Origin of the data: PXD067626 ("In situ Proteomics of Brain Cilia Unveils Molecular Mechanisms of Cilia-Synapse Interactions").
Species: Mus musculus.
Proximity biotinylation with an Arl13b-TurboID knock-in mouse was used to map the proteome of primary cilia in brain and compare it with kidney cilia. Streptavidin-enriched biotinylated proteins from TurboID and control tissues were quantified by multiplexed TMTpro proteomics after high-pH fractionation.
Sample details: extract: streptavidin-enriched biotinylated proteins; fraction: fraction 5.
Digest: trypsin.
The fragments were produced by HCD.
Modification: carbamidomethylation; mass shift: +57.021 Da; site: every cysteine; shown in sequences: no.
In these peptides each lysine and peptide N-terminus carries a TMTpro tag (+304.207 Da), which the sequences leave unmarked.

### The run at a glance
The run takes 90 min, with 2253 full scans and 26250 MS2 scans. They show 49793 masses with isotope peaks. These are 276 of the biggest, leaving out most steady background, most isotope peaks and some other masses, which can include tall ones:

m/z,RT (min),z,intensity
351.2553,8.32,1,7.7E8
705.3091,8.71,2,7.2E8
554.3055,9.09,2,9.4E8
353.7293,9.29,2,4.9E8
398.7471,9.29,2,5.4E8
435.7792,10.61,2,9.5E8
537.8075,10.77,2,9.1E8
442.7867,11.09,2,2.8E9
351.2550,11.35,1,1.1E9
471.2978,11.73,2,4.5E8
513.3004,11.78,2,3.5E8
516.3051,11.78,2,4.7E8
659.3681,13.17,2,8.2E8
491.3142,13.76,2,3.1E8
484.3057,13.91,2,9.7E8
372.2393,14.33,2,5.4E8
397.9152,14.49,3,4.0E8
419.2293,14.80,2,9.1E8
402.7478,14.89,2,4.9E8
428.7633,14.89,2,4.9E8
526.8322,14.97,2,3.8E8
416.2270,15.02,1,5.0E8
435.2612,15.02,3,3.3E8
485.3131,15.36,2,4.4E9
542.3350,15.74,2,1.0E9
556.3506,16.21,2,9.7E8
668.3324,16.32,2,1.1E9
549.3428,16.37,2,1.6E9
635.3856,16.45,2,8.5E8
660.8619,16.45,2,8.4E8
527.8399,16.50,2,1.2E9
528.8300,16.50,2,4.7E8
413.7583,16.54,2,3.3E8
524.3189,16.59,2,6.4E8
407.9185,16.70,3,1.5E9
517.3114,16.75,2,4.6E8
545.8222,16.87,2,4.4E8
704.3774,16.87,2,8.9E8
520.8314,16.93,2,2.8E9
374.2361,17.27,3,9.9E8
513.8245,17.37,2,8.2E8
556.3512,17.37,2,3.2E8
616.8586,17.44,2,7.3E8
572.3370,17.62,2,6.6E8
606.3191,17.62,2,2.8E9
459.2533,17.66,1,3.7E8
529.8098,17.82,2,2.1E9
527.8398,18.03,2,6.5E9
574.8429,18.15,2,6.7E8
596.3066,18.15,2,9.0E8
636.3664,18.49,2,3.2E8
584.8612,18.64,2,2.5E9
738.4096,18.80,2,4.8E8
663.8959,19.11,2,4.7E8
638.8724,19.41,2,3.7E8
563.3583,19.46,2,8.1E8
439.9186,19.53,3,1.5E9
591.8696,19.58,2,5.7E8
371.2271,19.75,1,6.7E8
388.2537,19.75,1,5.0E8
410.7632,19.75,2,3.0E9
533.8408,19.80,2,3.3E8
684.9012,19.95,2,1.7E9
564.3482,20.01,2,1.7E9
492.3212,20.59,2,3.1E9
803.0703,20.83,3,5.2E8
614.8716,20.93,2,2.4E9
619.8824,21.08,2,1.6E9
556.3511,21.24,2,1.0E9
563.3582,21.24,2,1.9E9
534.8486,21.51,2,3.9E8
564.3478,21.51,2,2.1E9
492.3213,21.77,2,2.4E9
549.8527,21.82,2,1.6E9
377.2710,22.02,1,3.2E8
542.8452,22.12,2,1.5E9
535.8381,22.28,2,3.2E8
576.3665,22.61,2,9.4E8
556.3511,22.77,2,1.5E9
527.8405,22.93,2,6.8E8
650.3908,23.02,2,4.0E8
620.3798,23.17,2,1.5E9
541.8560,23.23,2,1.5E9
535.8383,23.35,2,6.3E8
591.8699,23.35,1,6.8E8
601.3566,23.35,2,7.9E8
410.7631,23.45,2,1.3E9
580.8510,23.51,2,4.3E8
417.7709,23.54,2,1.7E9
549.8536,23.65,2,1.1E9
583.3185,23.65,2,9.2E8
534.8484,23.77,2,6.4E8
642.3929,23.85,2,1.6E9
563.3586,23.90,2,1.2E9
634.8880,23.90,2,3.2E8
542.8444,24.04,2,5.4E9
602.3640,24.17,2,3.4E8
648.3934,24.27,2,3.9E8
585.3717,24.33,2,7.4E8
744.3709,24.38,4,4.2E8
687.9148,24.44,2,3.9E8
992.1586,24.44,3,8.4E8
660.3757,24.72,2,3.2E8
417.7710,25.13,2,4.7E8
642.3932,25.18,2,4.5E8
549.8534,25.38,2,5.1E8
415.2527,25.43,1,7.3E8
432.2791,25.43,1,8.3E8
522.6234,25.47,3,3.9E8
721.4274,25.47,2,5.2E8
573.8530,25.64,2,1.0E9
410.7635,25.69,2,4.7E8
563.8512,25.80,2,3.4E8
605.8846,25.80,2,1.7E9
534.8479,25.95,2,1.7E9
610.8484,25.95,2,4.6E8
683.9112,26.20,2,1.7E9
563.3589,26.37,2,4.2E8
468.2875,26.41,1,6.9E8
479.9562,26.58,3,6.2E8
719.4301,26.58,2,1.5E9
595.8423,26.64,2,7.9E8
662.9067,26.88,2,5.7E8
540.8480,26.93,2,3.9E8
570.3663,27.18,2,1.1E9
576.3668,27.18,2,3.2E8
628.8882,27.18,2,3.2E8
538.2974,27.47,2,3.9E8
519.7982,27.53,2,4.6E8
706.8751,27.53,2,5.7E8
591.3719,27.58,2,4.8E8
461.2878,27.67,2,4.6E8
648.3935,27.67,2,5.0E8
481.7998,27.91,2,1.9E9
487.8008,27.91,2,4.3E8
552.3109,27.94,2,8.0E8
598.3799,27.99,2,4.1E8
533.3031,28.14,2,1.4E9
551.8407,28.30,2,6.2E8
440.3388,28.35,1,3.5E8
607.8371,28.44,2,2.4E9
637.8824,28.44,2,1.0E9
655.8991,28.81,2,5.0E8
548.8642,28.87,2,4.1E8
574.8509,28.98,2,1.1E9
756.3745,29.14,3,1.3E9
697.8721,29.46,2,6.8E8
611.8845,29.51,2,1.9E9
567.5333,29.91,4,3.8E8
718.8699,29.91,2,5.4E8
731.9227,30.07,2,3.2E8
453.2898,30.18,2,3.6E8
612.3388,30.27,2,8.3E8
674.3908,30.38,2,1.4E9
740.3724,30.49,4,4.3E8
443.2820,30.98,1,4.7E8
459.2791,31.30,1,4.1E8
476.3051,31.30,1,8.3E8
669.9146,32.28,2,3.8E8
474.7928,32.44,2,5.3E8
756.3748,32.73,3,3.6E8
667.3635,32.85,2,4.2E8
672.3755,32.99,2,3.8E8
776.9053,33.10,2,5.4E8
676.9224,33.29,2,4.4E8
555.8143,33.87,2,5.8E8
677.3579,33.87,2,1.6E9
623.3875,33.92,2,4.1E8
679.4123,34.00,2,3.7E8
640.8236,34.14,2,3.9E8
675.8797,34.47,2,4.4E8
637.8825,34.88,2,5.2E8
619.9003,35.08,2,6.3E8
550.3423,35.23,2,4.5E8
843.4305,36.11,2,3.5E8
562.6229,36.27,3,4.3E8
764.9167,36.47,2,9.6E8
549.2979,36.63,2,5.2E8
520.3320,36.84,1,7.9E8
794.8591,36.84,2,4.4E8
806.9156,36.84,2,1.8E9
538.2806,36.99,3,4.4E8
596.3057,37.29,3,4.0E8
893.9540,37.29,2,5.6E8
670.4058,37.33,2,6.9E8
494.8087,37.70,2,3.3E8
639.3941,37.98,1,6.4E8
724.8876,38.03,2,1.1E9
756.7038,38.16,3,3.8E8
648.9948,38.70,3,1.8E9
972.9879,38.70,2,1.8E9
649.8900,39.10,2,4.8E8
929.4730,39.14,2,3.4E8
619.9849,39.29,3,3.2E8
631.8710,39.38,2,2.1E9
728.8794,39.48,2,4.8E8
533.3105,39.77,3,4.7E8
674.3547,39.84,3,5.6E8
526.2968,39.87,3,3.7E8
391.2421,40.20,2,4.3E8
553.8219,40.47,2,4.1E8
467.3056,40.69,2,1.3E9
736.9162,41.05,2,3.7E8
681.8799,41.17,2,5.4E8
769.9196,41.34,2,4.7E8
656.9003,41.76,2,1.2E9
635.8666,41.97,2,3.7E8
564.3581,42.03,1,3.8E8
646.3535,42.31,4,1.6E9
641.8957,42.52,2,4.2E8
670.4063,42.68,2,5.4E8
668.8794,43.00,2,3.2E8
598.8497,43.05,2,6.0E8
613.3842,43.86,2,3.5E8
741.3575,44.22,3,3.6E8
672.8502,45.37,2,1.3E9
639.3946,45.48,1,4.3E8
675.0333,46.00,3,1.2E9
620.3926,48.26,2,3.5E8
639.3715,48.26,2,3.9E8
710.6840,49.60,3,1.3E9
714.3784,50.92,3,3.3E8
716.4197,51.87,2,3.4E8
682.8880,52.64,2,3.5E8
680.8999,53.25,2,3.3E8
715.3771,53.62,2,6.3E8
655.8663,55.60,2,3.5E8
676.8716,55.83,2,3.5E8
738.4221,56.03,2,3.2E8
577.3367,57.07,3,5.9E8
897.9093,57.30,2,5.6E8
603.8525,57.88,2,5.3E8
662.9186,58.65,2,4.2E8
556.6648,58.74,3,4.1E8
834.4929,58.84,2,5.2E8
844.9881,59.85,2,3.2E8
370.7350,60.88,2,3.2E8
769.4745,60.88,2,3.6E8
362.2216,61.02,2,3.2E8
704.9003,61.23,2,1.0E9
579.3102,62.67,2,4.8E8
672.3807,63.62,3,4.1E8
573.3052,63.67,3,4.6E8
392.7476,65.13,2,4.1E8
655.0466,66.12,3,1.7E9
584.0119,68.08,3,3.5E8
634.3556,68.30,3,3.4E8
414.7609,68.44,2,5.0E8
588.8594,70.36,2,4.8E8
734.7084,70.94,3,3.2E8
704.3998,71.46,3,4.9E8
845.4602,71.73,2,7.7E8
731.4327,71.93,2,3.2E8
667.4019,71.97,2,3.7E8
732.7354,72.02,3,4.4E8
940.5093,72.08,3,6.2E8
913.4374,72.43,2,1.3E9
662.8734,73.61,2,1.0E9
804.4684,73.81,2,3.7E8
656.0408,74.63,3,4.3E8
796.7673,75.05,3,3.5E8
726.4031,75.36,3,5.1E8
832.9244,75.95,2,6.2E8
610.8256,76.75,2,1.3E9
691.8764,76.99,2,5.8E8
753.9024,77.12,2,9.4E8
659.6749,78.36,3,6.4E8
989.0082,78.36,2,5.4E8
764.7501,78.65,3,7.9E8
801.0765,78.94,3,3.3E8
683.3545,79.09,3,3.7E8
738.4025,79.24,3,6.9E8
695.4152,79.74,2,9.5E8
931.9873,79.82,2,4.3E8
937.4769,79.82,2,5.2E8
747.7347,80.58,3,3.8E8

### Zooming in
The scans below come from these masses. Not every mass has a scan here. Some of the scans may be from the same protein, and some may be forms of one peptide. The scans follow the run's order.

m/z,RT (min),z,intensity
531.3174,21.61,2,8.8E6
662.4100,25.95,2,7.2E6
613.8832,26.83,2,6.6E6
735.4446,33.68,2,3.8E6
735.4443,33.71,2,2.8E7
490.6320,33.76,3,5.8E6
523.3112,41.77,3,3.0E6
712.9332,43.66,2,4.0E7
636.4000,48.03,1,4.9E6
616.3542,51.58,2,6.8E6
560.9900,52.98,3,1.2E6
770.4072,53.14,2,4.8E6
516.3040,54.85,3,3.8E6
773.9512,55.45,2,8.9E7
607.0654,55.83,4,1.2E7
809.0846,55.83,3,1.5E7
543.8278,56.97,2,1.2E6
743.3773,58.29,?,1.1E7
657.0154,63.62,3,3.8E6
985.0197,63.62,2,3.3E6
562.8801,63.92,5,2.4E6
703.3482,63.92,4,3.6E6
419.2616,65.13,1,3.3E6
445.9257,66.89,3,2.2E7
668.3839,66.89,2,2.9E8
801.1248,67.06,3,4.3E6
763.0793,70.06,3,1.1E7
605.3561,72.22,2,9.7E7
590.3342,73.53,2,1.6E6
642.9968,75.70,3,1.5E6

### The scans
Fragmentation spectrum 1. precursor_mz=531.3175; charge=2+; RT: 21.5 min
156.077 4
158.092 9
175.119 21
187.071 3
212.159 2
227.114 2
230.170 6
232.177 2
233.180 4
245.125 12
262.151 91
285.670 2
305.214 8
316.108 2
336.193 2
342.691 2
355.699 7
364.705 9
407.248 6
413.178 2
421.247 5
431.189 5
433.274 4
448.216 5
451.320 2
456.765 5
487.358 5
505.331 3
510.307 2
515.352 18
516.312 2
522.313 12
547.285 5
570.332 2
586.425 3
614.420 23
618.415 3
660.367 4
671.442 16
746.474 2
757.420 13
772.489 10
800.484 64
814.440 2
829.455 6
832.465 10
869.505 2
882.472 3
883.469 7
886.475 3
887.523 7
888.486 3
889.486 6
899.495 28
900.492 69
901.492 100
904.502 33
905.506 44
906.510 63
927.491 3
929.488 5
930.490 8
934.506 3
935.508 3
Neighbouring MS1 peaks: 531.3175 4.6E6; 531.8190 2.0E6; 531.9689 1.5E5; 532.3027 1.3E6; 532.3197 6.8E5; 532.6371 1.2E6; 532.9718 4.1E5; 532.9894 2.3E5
Annotated peaks:
175.119  y1 +R
262.151  y2 +S
448.216  y4 +GE
547.285  y5 +V
660.367  y6 +L
515.352  b2 +PL
614.420  b3 +V
671.442  b4 +G
800.484  b5 +E
887.523  b6 +S
158.092  y1-NH3
245.125  y2-NH3
431.189  y4-NH3
869.505  b6-H2O
487.358  a2
586.425  a3
772.489  a5
522.313  precursor-H2O++
305.214  whole tag
Call: PLVGESR [0.99]
Source protein: Intermembrane lipid transfer protein VPS13C (Vps13c, Q8BX70)

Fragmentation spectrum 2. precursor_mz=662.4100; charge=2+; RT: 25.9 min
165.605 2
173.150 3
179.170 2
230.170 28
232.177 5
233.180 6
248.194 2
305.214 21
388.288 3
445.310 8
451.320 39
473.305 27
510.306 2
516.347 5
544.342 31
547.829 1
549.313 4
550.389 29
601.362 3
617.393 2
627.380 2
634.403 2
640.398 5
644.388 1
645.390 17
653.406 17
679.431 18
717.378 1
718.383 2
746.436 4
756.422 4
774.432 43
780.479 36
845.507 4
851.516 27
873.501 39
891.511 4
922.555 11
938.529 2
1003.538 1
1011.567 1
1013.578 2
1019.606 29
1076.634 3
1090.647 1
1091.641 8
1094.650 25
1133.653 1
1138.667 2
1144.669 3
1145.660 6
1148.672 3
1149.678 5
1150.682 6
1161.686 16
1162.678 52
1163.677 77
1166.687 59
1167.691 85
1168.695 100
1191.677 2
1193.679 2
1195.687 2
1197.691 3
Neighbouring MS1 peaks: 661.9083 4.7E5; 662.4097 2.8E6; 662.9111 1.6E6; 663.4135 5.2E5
Annotated peaks:
451.320  y1 +K
550.389  y2 +V
679.431  y3 +E
780.479  y4 +T
851.516  y5 +A
922.555  y6 +A
473.305  b2 +PA
544.342  b3 +A
645.390  b4 +T
774.432  b5 +E
873.501  b6 +V
627.380  b4-H2O
756.422  b5-H2O
445.310  a2
516.347  a3
617.393  a4
746.436  a5
845.507  a6
653.406  precursor-H2O++
305.214  whole tag
Call: PAATEVK [0.99]
Source protein: PC4 and SFRS1-interacting protein (Psip1, Q99JF8)

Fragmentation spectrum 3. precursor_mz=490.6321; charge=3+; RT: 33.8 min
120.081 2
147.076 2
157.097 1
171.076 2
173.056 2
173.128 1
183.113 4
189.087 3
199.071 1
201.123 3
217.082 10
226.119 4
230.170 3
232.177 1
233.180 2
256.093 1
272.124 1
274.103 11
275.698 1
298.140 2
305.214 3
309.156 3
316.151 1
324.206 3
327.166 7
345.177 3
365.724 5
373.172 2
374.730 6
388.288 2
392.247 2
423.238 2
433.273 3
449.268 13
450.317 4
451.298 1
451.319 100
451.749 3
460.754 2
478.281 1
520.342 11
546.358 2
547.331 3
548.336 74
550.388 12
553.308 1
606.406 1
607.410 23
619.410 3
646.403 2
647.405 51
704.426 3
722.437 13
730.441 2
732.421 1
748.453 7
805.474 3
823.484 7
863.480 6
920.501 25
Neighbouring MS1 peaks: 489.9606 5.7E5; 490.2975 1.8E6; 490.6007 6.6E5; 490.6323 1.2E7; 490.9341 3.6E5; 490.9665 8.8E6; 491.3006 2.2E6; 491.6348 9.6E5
Annotated peaks:
451.319  y1 +K
550.388  y2 +V
275.698  y2++
607.410  y3 +G
722.437  y4 +D
823.484  y5 +T
392.247  b1 +S
449.268  b2 +G
548.336  b3 +V
647.405  b4 +V
748.453  b5 +T
863.480  b6 +D
920.501  b7 +G
704.426  y4-H2O
805.474  y5-H2O
730.441  b5-H2O
520.342  a3
619.410  a4
157.097  int(GV)
173.056  int(DG)
173.128  int(VT-CO)
183.113  int(VT-H2O)
189.087  int(TD-CO)
199.071  int(TD-H2O)
201.123  int(VT)
217.082  int(TD)
256.093  int(TDG-H2O)
272.124  int(DGV)
274.103  int(TDG)
298.140  int(VTD-H2O)
316.151  int(VTD)
373.172  int(VTDG)
305.214  whole tag
Call: SGVVTDGVK [0.99]
Source protein: Electron transfer flavoprotein subunit beta (Etfb, Q9DCW4)

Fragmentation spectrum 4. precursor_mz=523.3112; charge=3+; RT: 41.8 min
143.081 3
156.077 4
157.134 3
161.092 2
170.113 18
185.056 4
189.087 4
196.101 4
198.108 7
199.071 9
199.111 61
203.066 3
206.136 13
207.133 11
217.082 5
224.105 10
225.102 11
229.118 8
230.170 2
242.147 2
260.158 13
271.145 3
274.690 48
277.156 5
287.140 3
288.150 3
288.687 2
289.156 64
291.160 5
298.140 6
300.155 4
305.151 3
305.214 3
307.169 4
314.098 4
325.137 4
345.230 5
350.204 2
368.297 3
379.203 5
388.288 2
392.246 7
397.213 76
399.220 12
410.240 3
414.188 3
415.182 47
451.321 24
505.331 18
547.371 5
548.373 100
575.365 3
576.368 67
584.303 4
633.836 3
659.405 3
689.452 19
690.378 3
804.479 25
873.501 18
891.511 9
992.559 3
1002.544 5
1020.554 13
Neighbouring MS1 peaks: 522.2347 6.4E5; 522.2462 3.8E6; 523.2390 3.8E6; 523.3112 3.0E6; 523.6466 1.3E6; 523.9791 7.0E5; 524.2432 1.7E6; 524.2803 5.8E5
Annotated peaks:
451.321  y1 +K
548.373  y2 +P
274.690  y2++
992.559  y6
392.246  b1 +S
505.331  b2 +I
576.368  b3 +A
689.452  b4 +L
804.479  b5 +D
891.511  b6 +S
1020.554  b7 +E
659.405  y3-H2O
873.501  b6-H2O
1002.544  b7-H2O
185.056  int(DS-H2O)
189.087  int(SE-CO)
199.071  int(SE-H2O)
203.066  int(DS)
217.082  int(SE)
229.118  int(LD)
300.155  int(ALD)
305.214  whole tag
Call: SIALDSEPK [0.99]
Source protein: Intermembrane lipid transfer protein VPS13C (Vps13c, Q8BX70)

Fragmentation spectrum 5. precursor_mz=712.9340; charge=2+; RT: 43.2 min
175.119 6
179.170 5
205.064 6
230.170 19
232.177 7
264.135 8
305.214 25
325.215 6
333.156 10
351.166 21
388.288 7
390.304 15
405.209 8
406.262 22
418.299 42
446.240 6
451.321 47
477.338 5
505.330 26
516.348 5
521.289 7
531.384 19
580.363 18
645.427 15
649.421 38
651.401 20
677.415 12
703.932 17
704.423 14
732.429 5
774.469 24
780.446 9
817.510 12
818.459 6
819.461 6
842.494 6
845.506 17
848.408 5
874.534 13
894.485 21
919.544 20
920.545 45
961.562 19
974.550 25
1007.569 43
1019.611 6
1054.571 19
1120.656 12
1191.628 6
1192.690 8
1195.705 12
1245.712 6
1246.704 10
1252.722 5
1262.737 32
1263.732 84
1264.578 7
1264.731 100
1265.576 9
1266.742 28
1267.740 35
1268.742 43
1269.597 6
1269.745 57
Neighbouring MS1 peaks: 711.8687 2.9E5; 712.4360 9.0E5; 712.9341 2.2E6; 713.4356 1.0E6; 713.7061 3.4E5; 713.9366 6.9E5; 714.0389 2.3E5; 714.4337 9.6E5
Annotated peaks:
451.321  y1 +K
580.363  y2 +E
651.401  y3 +A
780.446  y4 +E
894.485  y5 +N
1007.569  y6 +L
418.299  b1 +I
531.384  b2 +L
645.427  b3 +N
774.469  b4 +E
845.506  b5 +A
974.550  b6 +E
390.304  a1
817.510  a5
703.932  precursor-H2O++
704.423  precursor-NH3++
305.214  whole tag
Call: ILNEAEK [0.99]
Source protein: Intermembrane lipid transfer protein VPS13C (Vps13c, Q8BX70) (or a close relative)

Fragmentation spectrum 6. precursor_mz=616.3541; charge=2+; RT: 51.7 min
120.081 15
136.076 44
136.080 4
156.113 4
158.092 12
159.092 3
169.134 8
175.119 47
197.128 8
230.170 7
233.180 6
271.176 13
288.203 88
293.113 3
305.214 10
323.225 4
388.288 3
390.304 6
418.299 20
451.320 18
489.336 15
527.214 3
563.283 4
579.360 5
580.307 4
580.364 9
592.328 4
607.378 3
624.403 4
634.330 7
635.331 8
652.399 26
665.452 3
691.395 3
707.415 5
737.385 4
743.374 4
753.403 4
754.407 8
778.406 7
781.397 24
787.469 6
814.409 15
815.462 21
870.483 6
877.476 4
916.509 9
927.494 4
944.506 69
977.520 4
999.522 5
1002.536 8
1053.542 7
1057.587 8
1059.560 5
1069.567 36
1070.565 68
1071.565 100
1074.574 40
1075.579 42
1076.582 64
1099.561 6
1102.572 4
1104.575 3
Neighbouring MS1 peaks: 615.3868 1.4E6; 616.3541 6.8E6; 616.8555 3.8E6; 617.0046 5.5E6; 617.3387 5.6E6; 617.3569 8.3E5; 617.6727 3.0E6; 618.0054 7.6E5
Annotated peaks:
175.119  y1 +R
288.203  y2 +I
580.307  y4 +YE
743.374  y5 +Y
814.409  y6 +A
418.299  b1 +L
489.336  b2 +A
652.399  b3 +Y
815.462  b4 +Y
944.506  b5 +E
1057.587  b6 +I
158.092  y1-NH3
271.176  y2-NH3
563.283  y4-NH3
390.304  a1
624.403  a3
787.469  a4
916.509  a5
527.214  int(AYYE)
136.076  imm(Y)
305.214  whole tag
Call: LAYYEIR [0.99]
Source protein: Intermembrane lipid transfer protein VPS13C (Vps13c, Q8BX70)

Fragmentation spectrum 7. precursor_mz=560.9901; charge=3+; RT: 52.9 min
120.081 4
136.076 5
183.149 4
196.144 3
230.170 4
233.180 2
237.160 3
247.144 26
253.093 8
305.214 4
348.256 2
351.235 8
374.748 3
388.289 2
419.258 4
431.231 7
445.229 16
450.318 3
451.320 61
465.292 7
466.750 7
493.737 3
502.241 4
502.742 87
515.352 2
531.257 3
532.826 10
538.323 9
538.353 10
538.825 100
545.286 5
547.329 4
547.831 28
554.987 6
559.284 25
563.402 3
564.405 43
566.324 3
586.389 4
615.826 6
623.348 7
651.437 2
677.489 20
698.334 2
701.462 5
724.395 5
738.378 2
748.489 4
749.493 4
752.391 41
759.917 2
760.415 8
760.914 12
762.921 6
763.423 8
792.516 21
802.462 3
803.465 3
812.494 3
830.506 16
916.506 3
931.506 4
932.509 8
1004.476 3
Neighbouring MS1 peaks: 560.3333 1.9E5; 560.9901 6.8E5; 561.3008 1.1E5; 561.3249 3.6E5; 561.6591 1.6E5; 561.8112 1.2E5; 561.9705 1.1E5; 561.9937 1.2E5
Annotated peaks:
451.320  y1 +K
564.405  y2 +L
677.489  y3 +L
792.516  y4 +D
465.292  y5++ +H
419.258  b1 +N
566.324  b2 +F
623.348  b3 +G
752.391  b4 +E
445.229  b5++ +H
1004.476  b6 +D
502.742  b6++
559.284  b7++ +L
615.826  b8++ +L
493.737  b6-H2O++
724.395  a4
554.987  precursor-H2O+++
253.093  int(HD)
120.081  imm(F)
305.214  whole tag
Call: NFGEHDLLK [0.99]
Source protein: Intermembrane lipid transfer protein VPS13C (Vps13c, Q8BX70)

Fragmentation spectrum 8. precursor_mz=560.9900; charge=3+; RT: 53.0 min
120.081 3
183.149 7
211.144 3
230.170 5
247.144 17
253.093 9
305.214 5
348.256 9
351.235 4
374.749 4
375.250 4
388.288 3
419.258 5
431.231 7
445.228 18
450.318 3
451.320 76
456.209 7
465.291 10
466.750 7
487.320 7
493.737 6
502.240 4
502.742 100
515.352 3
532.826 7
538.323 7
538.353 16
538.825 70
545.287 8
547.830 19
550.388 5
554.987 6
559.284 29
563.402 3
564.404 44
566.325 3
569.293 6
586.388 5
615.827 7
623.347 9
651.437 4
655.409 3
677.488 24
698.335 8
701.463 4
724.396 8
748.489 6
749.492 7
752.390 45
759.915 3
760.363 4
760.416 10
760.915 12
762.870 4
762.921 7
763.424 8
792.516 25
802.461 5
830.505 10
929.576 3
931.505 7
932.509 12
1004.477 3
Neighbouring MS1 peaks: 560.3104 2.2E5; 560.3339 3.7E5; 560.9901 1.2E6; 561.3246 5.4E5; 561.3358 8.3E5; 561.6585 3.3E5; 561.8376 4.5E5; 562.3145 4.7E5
The same precursor as scan 7 and at about the same time. The peaks in common include scan 7's b6++, b7++, b8++, y1, y2, y3, y4 and y5++.
Annotated peaks:
451.320  y1 +K
564.404  y2 +L
677.488  y3 +L
792.516  y4 +D
929.576  y5 +H
465.291  y5++
419.258  b1 +N
566.325  b2 +F
623.347  b3 +G
752.390  b4 +E
445.228  b5++ +H
1004.477  b6 +D
502.742  b6++
559.284  b7++ +L
615.827  b8++ +L
493.737  b6-H2O++
724.396  a4
554.987  precursor-H2O+++
253.093  int(HD)
120.081  imm(F)
305.214  whole tag
Call: NFGEHDLLK [0.99]
Source protein: Intermembrane lipid transfer protein VPS13C (Vps13c, Q8BX70)

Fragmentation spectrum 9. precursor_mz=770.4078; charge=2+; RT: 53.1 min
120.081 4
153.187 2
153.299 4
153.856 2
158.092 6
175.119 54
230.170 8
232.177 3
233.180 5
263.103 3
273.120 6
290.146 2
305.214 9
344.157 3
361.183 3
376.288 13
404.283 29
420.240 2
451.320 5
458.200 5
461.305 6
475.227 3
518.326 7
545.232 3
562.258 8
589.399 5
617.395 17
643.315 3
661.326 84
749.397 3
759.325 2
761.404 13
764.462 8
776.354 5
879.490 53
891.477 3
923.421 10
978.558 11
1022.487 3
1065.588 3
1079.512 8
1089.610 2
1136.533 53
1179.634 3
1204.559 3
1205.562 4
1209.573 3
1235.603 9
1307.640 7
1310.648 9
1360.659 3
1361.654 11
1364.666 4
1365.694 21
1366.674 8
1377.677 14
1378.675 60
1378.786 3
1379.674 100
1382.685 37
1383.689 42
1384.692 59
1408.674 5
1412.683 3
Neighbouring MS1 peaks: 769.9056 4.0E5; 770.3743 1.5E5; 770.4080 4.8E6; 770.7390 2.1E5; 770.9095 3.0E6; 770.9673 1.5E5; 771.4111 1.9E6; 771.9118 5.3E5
Annotated peaks:
175.119  y1 +R
290.146  y2 +D
361.183  y3 +A
475.227  y4 +N
562.258  y5 +S
661.326  y6 +V
776.354  y7 +D
923.421  y8 +F
1022.487  y9 +V
1079.512  y10 +G
1136.533  y11 +G
404.283  b1 +V
461.305  b2 +G
518.326  b3 +G
617.395  b4 +V
764.462  b5 +F
879.490  b6 +D
978.558  b7 +V
1065.588  b8 +S
1179.634  b9 +N
1365.694  b11 +AD
158.092  y1-NH3
273.120  y2-NH3
344.157  y3-NH3
458.200  y4-NH3
545.232  y5-NH3
643.315  y6-H2O
759.325  y7-NH3
376.288  a1
589.399  a4
761.404  precursor-H2O++
263.103  int(FD)
120.081  imm(F)
305.214  whole tag
Call: VGGVFDVSNADR [0.99]
Source protein: Creatine kinase B-type (Ckb, Q04447)

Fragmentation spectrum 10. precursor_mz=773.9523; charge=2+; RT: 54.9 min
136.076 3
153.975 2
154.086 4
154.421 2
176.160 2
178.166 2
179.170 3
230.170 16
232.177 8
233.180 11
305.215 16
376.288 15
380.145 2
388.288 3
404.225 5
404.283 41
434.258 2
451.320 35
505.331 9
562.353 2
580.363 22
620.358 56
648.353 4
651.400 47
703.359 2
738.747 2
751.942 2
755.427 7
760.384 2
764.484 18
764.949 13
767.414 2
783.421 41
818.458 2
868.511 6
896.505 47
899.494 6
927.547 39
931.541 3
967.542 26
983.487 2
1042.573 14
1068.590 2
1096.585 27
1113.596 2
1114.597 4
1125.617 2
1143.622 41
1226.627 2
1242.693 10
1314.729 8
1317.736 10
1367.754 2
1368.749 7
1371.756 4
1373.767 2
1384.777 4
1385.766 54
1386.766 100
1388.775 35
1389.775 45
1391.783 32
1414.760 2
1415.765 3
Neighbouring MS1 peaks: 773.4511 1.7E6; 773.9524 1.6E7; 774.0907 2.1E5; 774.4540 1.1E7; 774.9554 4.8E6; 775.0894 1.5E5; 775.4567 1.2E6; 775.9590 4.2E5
Annotated peaks:
451.320  y1 +K
580.363  y2 +E
651.400  y3 +A
764.484  y4 +I
927.547  y5 +Y
1042.573  y6 +D
1143.622  y7 +T
404.283  b1 +V
505.331  b2 +T
620.358  b3 +D
783.421  b4 +Y
896.505  b5 +I
967.542  b6 +A
1096.585  b7 +E
562.353  y2-H2O
1125.617  y7-H2O
376.288  a1
755.427  a4
868.511  a5
1068.590  a7
764.949  precursor-H2O++
380.145  int(TDY)
136.076  imm(Y)
305.215  whole tag
Call: VTDYIAEK [0.99]
Source protein: Exocyst complex component 7 (Exoc7, O35250)

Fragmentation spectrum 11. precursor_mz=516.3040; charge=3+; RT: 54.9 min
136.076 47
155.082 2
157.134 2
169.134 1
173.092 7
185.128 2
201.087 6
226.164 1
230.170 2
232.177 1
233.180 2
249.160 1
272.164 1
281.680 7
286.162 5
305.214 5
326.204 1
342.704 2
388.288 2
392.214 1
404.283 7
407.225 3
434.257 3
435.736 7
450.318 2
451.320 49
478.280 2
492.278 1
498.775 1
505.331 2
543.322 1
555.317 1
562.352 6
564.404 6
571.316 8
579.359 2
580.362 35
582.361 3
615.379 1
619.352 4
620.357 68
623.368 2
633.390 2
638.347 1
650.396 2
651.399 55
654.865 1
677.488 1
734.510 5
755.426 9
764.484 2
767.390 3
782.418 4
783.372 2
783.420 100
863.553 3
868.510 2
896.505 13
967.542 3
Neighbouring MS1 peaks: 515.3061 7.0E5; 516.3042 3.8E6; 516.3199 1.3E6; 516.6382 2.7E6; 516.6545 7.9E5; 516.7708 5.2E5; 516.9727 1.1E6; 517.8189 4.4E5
The same neutral mass as scan 10, at another charge and at about the same time. Recurring here: scan 10's b3, b4, b5, b6, y1, y2, y3 and y4.
Annotated peaks:
451.320  y1 +K
226.164  y1++
580.362  y2 +E
651.399  y3 +A
326.204  y3++
764.484  y4 +I
404.283  b1 +V
505.331  b2 +T
620.357  b3 +D
783.420  b4 +Y
896.505  b5 +I
967.542  b6 +A
562.352  y2-H2O
281.680  y2-H2O++
633.390  y3-H2O
755.426  a4
868.510  a5
157.134  int(IA-CO)
173.092  int(AE-CO)
185.128  int(IA)
201.087  int(AE)
136.076  imm(Y)
305.214  whole tag
Call: VTDYIAEK [0.99]
Source protein: Exocyst complex component 7 (Exoc7, O35250)

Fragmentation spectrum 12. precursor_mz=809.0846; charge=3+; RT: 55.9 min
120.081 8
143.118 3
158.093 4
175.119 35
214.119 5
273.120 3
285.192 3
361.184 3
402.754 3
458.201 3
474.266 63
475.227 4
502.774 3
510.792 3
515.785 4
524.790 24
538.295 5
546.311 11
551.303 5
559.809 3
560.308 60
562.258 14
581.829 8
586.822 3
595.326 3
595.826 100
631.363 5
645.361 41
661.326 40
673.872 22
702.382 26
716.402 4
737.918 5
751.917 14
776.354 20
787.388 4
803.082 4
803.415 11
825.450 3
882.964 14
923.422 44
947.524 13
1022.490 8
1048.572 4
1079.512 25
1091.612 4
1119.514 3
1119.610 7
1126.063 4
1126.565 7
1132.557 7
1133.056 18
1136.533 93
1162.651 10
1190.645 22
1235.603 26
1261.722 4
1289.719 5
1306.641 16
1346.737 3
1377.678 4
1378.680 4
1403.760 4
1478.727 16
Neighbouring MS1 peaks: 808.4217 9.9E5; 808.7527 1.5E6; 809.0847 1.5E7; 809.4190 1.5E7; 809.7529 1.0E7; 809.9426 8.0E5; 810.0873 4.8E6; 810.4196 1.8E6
Against scan 9, the neutral mass is about 885.43 Da heavier. Shared peaks include that scan's y4, y5, y6, y7, y8, y9, y10 and y11. Moved by the same mass: scan 9's b1 to 1289.719 (b11 here), b2 to 1346.737 (b12 here), b3 to 1403.760 (b13 here).
Annotated peaks:
175.119  y1 +R
361.184  y3 +AD
475.227  y4 +N
562.258  y5 +S
661.326  y6 +V
776.354  y7 +D
923.422  y8 +F
1022.490  y9 +V
1079.512  y10 +G
1136.533  y11 +G
1235.603  y12 +V
1306.641  y13 +A
1377.678  y14 +A
1478.727  y15 +T
947.524  b7
474.266  b7++
1048.572  b8 +T
524.790  b8++
1119.610  b9 +A
560.308  b9++
1190.645  b10 +A
595.826  b10++
1289.719  b11 +V
645.361  b11++
1346.737  b12 +G
673.872  b12++
1403.760  b13 +G
702.382  b13++
751.917  b14++ +V
825.450  b15++ +F
882.964  b16++ +D
1126.063  b21++
158.093  y1-NH3
273.120  y2-NH3
458.201  y4-NH3
1119.514  y11-NH3
716.402  b5-NH3
515.785  b8-H2O++
551.303  b9-H2O++
586.822  b10-H2O++
1091.612  a9
1162.651  a10
1261.722  a11
803.082  precursor-H2O+++
803.415  precursor-NH3+++
214.119  int(GGV)
120.081  imm(F)
1126.565  b21++ M+1
1378.680  y14 M+1
Call: RGTGGVDTAAVGGVFDVSNADR [0.99]
Source protein: Creatine kinase B-type (Ckb, Q04447)

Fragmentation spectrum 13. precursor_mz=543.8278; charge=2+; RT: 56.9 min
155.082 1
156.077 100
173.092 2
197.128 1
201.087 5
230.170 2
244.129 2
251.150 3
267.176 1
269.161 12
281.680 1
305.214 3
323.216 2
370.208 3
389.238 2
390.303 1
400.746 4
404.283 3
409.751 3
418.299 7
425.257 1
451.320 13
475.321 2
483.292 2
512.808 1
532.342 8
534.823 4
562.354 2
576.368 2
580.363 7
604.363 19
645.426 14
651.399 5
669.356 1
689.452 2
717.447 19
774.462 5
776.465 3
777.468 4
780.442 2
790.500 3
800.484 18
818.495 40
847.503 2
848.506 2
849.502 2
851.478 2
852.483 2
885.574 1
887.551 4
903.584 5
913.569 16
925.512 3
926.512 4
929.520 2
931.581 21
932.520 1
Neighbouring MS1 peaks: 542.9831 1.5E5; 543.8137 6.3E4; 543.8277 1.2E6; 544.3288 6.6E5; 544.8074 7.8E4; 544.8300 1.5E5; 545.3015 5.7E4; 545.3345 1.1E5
Annotated peaks:
156.077  y1 +H
269.161  y2 +L
370.208  y3 +T
483.292  y4 +L
669.356  y6 +GE
418.299  b1 +L
475.321  b2 +G
604.363  b3 +E
717.447  b4 +L
818.495  b5 +T
931.581  b6 +L
251.150  y2-H2O
800.484  b5-H2O
913.569  b6-H2O
390.303  a1
576.368  a3
689.452  a4
790.500  a5
903.584  a6
534.823  precursor-H2O++
305.214  whole tag
Call: LGELTLH [0.99]
Source protein: Intermembrane lipid transfer protein VPS13C (Vps13c, Q8BX70)

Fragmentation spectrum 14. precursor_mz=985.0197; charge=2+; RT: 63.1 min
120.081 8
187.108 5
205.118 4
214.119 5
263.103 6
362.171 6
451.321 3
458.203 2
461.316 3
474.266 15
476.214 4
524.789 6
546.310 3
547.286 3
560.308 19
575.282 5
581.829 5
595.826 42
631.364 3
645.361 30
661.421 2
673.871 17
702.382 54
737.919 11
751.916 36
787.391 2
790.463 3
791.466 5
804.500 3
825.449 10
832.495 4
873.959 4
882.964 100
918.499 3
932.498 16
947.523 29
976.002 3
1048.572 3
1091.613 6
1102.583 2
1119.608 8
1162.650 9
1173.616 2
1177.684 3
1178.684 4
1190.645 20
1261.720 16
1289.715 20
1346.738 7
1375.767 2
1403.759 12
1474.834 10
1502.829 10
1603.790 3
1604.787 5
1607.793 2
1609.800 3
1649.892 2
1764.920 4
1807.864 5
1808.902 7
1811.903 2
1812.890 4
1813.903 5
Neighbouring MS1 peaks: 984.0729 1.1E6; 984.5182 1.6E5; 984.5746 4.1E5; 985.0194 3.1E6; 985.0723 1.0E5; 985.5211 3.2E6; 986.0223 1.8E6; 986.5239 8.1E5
Relative to scan 12, the neutral mass is about 456.21 Da lighter. Shared peaks include that scan's b11++, b12, b12++, b13, b13++, b14++, b15++ and b16++. Shifted by that mass: scan 12's y6 to 205.118 (y2 here).
Annotated peaks:
205.118  y2 +VS
461.316  b1 +R
832.495  b6
947.523  b7 +D
1048.572  b8 +T
1119.608  b9 +A
560.308  b9++
1190.645  b10 +A
595.826  b10++
1289.715  b11 +V
645.361  b11++
1346.738  b12 +G
673.871  b12++
1403.759  b13 +G
702.382  b13++
1502.829  b14 +V
751.916  b14++
1649.892  b15 +F
825.449  b15++
1764.920  b16 +D
882.964  b16++
932.498  b17++ +V
187.108  y2-H2O
1102.583  b9-NH3
1173.616  b10-NH3
873.959  b16-H2O++
804.500  a6
1091.613  a9
1162.650  a10
1261.720  a11
1375.767  a13
1474.834  a14
214.119  int(GGV)
263.103  int(FD)
362.171  int(VFD)
120.081  imm(F)
Call: RGTGGVDTAAVGGVFDVS [0.99]
Source protein: Creatine kinase B-type (Ckb, Q04447)

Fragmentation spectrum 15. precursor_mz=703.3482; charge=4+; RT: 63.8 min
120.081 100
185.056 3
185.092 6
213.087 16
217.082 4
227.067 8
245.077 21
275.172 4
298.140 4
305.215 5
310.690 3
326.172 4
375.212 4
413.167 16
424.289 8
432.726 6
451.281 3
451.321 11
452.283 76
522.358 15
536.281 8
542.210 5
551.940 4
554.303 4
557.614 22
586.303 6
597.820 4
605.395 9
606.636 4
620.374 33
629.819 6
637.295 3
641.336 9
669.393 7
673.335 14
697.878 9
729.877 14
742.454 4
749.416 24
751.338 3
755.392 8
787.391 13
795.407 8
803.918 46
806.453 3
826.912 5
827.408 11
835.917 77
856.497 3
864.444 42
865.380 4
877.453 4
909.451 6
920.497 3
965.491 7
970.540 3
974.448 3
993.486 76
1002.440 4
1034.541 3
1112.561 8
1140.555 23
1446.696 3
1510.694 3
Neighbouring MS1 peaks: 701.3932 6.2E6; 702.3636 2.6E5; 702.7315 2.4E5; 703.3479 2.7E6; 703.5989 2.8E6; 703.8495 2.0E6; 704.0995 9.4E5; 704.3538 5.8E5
Annotated peaks:
451.321  y1 +K
522.358  y2 +A
669.393  y3 +M(ox)
806.453  y4 +H
920.497  y5 +N
1034.541  y6 +N
586.303  y7++ +H
629.819  y8++ +S
673.335  y9++ +S
729.877  y10++ +L
787.391  y11++ +D
835.917  y12++ +P
557.614  y12+++
909.451  y13++ +F
606.636  y13+++
452.283  b1 +F
620.374  b3 +PA
749.416  b4 +E
864.444  b5 +D
993.486  b6 +E
1140.555  b7 +F
605.395  y3-CH4SO
742.454  y4-CH4SO
856.497  y5-CH4SO
970.540  y6-CH4SO
554.303  y7-CH4SO++
597.820  y8-CH4SO++
641.336  y9-CH4SO++
697.878  y10-CH4SO++
755.392  y11-CH4SO++
803.918  y12-CH4SO++
826.912  y12-H2O++
827.408  y12-NH3++
877.453  y13-CH4SO++
424.289  a1
965.491  a6
1112.561  a7
185.092  int(PD-CO)
213.087  int(PD)
217.082  int(ED-CO)
227.067  int(ED-H2O)
245.077  int(ED)
298.140  int(PAE)
326.172  int(PDL)
413.167  int(PAED)
542.210  int(PAEDE)
637.295  int(PDLSSH)
120.081  imm(F)
305.215  whole tag
Call: FPAEDEFPDLSSHNNHM(ox)AK [0.99]
Source protein: Creatine kinase B-type (Ckb, Q04447)

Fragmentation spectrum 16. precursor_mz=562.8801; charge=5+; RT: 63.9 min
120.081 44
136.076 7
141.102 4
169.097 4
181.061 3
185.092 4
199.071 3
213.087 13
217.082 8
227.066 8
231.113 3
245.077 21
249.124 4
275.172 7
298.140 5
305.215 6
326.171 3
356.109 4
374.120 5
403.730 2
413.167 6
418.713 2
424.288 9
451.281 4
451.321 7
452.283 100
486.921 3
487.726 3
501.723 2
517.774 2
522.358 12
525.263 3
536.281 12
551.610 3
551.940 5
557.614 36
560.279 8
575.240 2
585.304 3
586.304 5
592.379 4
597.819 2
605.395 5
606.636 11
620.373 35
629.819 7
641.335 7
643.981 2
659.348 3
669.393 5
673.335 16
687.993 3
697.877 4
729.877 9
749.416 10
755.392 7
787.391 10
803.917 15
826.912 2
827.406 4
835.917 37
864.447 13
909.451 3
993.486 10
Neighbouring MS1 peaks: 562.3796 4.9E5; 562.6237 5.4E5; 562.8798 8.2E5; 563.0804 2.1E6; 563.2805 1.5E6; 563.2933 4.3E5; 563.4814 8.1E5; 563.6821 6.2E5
The same neutral mass as scan 15, at another charge and at about the same time. Shared peaks include that scan's y8++, y9++, y10++, y11++, y12++, y12+++, y13++ and y13+++.
Annotated peaks:
451.321  y1 +K
522.358  y2 +A
669.393  y3 +M(ox)
403.730  y4++ +H
517.774  y6++ +NN
586.304  y7++ +H
629.819  y8++ +S
673.335  y9++ +S
729.877  y10++ +L
486.921  y10+++
787.391  y11++ +D
525.263  y11+++
835.917  y12++ +P
557.614  y12+++
909.451  y13++ +F
606.636  y13+++
687.993  y15+++ +DE
452.283  b1 +F
620.373  b3 +PA
749.416  b4 +E
864.447  b5 +D
993.486  b6 +E
605.395  y3-CH4SO
597.819  y8-CH4SO++
641.335  y9-CH4SO++
697.877  y10-CH4SO++
755.392  y11-CH4SO++
803.917  y12-CH4SO++
826.912  y12-H2O++
827.406  y12-NH3++
424.288  a1
592.379  a3
141.102  int(PA-CO)
169.097  int(PA)
185.092  int(PD-CO)
213.087  int(PD)
217.082  int(ED-CO)
227.066  int(ED-H2O)
245.077  int(ED)
298.140  int(PAE)
326.171  int(PDL)
356.109  int(EDE-H2O)
374.120  int(EDE)
413.167  int(PAED)
120.081  imm(F)
305.215  whole tag
Call: FPAEDEFPDLSSHNNHM(ox)AK [0.99]
Source protein: Creatine kinase B-type (Ckb, Q04447)

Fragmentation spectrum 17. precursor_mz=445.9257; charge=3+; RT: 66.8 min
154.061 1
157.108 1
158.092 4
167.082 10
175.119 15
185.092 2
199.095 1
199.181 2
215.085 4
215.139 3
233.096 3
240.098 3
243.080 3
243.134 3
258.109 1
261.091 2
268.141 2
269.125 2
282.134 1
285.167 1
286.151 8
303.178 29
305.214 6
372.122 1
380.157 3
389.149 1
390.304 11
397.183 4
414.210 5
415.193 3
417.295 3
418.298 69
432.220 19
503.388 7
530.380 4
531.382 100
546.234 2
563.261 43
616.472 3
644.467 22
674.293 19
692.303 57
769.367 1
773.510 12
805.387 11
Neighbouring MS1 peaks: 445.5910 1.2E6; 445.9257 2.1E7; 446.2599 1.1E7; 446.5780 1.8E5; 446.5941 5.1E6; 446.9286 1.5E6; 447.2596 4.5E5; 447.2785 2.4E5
Annotated peaks:
175.119  y1 +R
303.178  y2 +Q
432.220  y3 +E
563.261  y4 +M
282.134  y4++
692.303  y5 +E
805.387  y6 +I
418.298  b1 +L
531.382  b2 +L
644.467  b3 +I
773.510  b4 +E
157.108  y1-H2O
158.092  y1-NH3
285.167  y2-H2O
286.151  y2-NH3
414.210  y3-H2O
415.193  y3-NH3
546.234  y4-NH3
674.293  y5-H2O
390.304  a1
503.388  a2
616.472  a3
215.139  int(IE-CO)
233.096  int(EM-CO)
240.098  int(EQ-H2O)
243.080  int(EM-H2O)
243.134  int(IE)
258.109  int(EQ)
261.091  int(EM)
389.149  int(MEQ)
305.214  whole tag
Call: LLIEMEQR [0.99]
Source protein: Creatine kinase B-type (Ckb, Q04447)

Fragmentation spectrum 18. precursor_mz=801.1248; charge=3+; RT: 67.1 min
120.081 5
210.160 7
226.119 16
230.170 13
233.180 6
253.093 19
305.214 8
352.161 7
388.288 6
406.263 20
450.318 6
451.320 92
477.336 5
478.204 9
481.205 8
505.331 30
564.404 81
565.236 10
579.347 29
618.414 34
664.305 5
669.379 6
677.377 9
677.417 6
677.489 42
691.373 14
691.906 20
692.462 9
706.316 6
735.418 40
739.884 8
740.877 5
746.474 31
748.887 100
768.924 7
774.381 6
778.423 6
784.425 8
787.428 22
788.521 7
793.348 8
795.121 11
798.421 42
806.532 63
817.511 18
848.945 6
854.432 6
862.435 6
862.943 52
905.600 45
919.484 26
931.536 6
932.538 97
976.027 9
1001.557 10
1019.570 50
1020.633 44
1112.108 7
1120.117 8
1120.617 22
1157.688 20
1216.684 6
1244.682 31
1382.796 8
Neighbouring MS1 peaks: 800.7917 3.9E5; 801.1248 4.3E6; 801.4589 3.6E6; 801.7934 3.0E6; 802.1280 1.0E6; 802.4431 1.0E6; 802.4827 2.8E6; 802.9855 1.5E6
Annotated peaks:
451.320  y1 +K
564.404  y2 +L
677.489  y3 +I
806.532  y4 +E
905.600  y5 +V
1020.633  y6 +D
1157.688  y7 +H
579.347  y7++
1382.796  y9 +PQ
691.906  y9++
735.418  y10++ +S
406.263  b1 +T
505.331  b2 +V
618.414  b3 +L
746.474  b4 +Q
817.511  b5 +A
932.538  b6 +D
1019.570  b7 +S
1244.682  b9 +PQ
691.373  b10++ +H
748.887  b11++ +D
798.421  b12++ +V
862.943  b13++ +E
919.484  b14++ +I
976.027  b15++ +L
788.521  y4-H2O
784.425  y11-NH3++
1001.557  b7-H2O
739.884  b11-H2O++
854.432  b13-NH3++
477.336  a2
1216.684  a9
795.121  precursor-H2O+++
226.119  int(PQ)
253.093  int(HD)
352.161  int(HDV)
478.204  int(PQHD)
481.205  int(HDVE)
706.316  int(PQHDVE)
305.214  whole tag
Call: TVLQADSPQHDVEILK [0.99]
Source protein: Intermembrane lipid transfer protein VPS13C (Vps13c, Q8BX70)

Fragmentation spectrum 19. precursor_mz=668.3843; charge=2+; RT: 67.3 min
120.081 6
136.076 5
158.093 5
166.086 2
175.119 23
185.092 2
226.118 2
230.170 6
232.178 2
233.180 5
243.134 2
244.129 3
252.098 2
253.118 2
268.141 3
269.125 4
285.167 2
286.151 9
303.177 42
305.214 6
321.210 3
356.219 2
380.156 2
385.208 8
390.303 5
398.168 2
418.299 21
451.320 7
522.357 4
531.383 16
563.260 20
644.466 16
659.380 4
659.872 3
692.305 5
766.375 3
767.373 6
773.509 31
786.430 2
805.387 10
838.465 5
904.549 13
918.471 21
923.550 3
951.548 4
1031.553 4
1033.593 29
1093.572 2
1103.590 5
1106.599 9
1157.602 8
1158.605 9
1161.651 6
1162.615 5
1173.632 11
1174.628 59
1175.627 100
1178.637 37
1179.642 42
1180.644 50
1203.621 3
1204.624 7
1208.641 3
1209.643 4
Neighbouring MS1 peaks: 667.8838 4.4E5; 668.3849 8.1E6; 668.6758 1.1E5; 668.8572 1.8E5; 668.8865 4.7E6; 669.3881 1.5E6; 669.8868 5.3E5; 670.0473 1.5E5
The same neutral mass as scan 17, in a different charge state. Recurring here: scan 17's b2, b3, b4, y1, y2, y4, y5 and y6.
Annotated peaks:
175.119  y1 +R
303.177  y2 +Q
563.260  y4 +ME
692.305  y5 +E
805.387  y6 +I
918.471  y7 +L
418.299  b1 +L
531.383  b2 +L
644.466  b3 +I
773.509  b4 +E
904.549  b5 +M
1033.593  b6 +E
1161.651  b7 +Q
158.093  y1-NH3
285.167  y2-H2O
286.151  y2-NH3
390.303  a1
659.380  precursor-H2O++
659.872  precursor-NH3++
356.219  int(LIE)
305.214  whole tag
Call: LLIEMEQR [0.99]
Source protein: Creatine kinase B-type (Ckb, Q04447)

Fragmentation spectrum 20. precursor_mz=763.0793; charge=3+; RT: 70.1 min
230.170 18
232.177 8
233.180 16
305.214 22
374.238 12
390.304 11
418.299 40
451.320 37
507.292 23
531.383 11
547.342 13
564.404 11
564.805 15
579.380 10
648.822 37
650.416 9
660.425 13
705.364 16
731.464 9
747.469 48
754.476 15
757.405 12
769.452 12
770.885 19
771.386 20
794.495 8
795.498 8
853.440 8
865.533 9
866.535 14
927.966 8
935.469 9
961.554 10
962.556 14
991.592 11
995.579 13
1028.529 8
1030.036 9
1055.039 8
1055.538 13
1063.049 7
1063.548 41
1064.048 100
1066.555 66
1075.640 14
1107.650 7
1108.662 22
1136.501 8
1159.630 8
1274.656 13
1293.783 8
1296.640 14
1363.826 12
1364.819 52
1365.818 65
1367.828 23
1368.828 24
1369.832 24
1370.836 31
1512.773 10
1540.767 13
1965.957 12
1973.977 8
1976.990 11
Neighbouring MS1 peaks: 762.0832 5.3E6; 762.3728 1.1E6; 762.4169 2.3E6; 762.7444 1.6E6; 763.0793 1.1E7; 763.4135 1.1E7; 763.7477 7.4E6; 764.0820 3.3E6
Annotated peaks: nothing assigned
Call: no peptide assigned

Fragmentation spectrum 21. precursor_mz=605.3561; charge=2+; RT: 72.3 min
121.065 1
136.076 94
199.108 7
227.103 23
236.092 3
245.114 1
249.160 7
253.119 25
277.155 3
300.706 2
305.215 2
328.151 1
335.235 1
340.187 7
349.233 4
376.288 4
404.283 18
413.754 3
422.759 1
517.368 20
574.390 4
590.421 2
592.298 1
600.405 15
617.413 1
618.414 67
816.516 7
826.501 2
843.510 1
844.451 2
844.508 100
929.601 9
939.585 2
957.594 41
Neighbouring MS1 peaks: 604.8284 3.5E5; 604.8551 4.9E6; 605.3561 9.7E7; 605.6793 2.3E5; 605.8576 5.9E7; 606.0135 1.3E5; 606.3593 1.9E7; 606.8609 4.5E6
Annotated peaks:
253.119  y2 +YA
592.298  y5 +PEL
404.283  b1 +V
517.368  b2 +L
618.414  b3 +T
844.508  b5 +PE
957.594  b6 +L
600.405  b3-H2O
826.501  b5-H2O
939.585  b6-H2O
376.288  a1
590.421  a3
816.516  a5
929.601  a6
199.108  int(TP)
227.103  int(PE)
249.160  int(LY-CO)
277.155  int(LY)
328.151  int(TPE)
340.187  int(PEL)
136.076  imm(Y)
305.215  whole tag
Call: VLTPELYA [0.98]
Source protein: Creatine kinase B-type (Ckb, Q04447)

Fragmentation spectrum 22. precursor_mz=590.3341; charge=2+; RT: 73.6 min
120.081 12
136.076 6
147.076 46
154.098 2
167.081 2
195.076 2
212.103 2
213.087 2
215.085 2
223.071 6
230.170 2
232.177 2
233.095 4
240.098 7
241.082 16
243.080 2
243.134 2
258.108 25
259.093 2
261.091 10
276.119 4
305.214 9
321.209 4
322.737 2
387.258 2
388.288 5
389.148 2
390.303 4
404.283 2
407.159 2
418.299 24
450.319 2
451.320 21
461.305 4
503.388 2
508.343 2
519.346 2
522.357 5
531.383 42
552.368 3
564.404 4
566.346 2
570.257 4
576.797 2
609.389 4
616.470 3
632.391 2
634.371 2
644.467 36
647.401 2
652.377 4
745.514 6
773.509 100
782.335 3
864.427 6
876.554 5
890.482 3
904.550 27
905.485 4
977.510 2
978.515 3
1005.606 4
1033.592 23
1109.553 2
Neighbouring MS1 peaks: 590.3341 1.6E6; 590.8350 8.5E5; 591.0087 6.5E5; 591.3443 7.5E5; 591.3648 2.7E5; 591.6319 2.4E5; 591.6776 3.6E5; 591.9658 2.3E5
Relative to scan 19, this peptide measures about 156.10 Da lighter. Recurring here: that scan's b1, b2, b3, b4, b5 and b6. Moved by the same mass: that scan's y2 to 147.076 (y1 here), y4 to 407.159 (y3 here).
Annotated peaks:
147.076  y1 +Q
276.119  y2 +E
407.159  y3 +M
418.299  b1 +L
531.383  b2 +L
644.467  b3 +I
773.509  b4 +E
904.550  b5 +M
1033.592  b6 +E
258.108  y2-H2O
259.093  y2-NH3
389.148  y3-H2O
390.303  a1
503.388  a2
616.470  a3
745.514  a4
876.554  a5
233.095  int(EM-CO)
243.080  int(EM-H2O)
243.134  int(IE)
261.091  int(EM)
305.214  whole tag
Call: LLIEMEQ [0.99]
Source protein: Creatine kinase B-type (Ckb, Q04447)

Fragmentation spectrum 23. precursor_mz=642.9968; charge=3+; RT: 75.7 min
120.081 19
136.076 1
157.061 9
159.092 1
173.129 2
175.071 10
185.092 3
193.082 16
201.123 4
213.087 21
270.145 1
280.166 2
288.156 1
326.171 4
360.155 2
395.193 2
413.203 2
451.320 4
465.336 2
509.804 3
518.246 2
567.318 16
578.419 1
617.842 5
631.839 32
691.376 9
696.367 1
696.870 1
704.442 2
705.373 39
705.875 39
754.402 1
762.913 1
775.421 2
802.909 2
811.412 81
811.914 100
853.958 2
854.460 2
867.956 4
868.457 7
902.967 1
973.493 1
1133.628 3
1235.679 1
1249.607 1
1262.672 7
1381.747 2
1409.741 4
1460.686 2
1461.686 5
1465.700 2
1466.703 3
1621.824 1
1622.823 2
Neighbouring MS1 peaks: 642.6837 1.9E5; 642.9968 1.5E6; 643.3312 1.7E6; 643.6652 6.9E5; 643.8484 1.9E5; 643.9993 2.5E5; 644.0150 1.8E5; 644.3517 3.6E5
Annotated peaks:
193.082  y2 +SS
518.246  y5 +PDL
509.804  b6++
1133.628  b7 +D
567.318  b7++
1262.672  b8 +E
631.839  b8++
1409.741  b9 +F
705.373  b9++
1621.824  b11 +PD
811.412  b11++
867.956  b12++ +L
175.071  y2-H2O
288.156  y3-H2O
704.442  b3-NH3
696.367  b9-H2O++
902.967  b13-NH3++
1381.747  a9
173.129  int(LS-CO)
185.092  int(PD-CO)
201.123  int(LS)
213.087  int(PD)
326.171  int(PDL)
360.155  int(FPD)
413.203  int(PDLS)
120.081  imm(F)
696.870  b9-H2O++ M+1
705.875  b9++ M+1
811.914  b11++ M+1
868.457  b12++ M+1
1622.823  b11 M+1
Call: LRFPAEDEFPDLSS [0.90]
Source protein: Creatine kinase B-type (Ckb, Q04447)

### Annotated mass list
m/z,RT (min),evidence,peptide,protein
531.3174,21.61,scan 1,PLVGESR,Vps13c
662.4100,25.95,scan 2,PAATEVK,Psip1
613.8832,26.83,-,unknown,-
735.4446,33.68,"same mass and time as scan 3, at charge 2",SGVVTDGVK,Etfb
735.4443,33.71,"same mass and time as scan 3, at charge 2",SGVVTDGVK,Etfb
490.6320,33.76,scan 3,SGVVTDGVK,Etfb
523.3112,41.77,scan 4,SIALDSEPK,Vps13c
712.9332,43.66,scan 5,ILNEAEK,Vps13c (or a close relative)
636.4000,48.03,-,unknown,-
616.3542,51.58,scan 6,LAYYEIR,Vps13c
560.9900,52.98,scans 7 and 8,NFGEHDLLK,Vps13c
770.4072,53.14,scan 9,VGGVFDVSNADR,Ckb
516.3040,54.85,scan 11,VTDYIAEK,Exoc7
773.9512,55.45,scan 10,VTDYIAEK,Exoc7
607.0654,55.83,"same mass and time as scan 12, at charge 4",RGTGGVDTAAVGGVFDVSNADR,Ckb
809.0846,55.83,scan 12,RGTGGVDTAAVGGVFDVSNADR,Ckb
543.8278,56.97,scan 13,LGELTLH,Vps13c
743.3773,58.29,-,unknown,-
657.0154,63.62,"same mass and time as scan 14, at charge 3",RGTGGVDTAAVGGVFDVS,Ckb
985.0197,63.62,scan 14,RGTGGVDTAAVGGVFDVS,Ckb
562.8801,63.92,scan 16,FPAEDEFPDLSSHNNHM(ox)AK,Ckb
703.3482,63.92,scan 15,FPAEDEFPDLSSHNNHM(ox)AK,Ckb
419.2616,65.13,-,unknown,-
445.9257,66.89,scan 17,LLIEMEQR,Ckb
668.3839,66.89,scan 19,LLIEMEQR,Ckb
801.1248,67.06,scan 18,TVLQADSPQHDVEILK,Vps13c
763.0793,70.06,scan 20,unknown,-
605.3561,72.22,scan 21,VLTPELYA,Ckb
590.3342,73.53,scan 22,LLIEMEQ,Ckb
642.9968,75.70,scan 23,LRFPAEDEFPDLSS,Ckb

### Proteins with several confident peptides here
- Scans 1, 4, 5, 6, 7, 8, 13 and 18: 7 peptides of Intermembrane lipid transfer protein VPS13C (Vps13c, Q8BX70). These scans cover residues 238-244, 1572-1578, 1816-1831, 1964-1970, 3022-3030, 3225-3233 and 3377-3383 of its 3748 residues. 1 of the peptides could also come from a close relative.
- Scans 9, 12, 14, 15, 16, 17, 19, 21, 22 and 23: 8 peptides of Creatine kinase B-type (Ckb, Q04447). These scans cover residues 12-40, 320-341 and 359-366 of its 381 residues.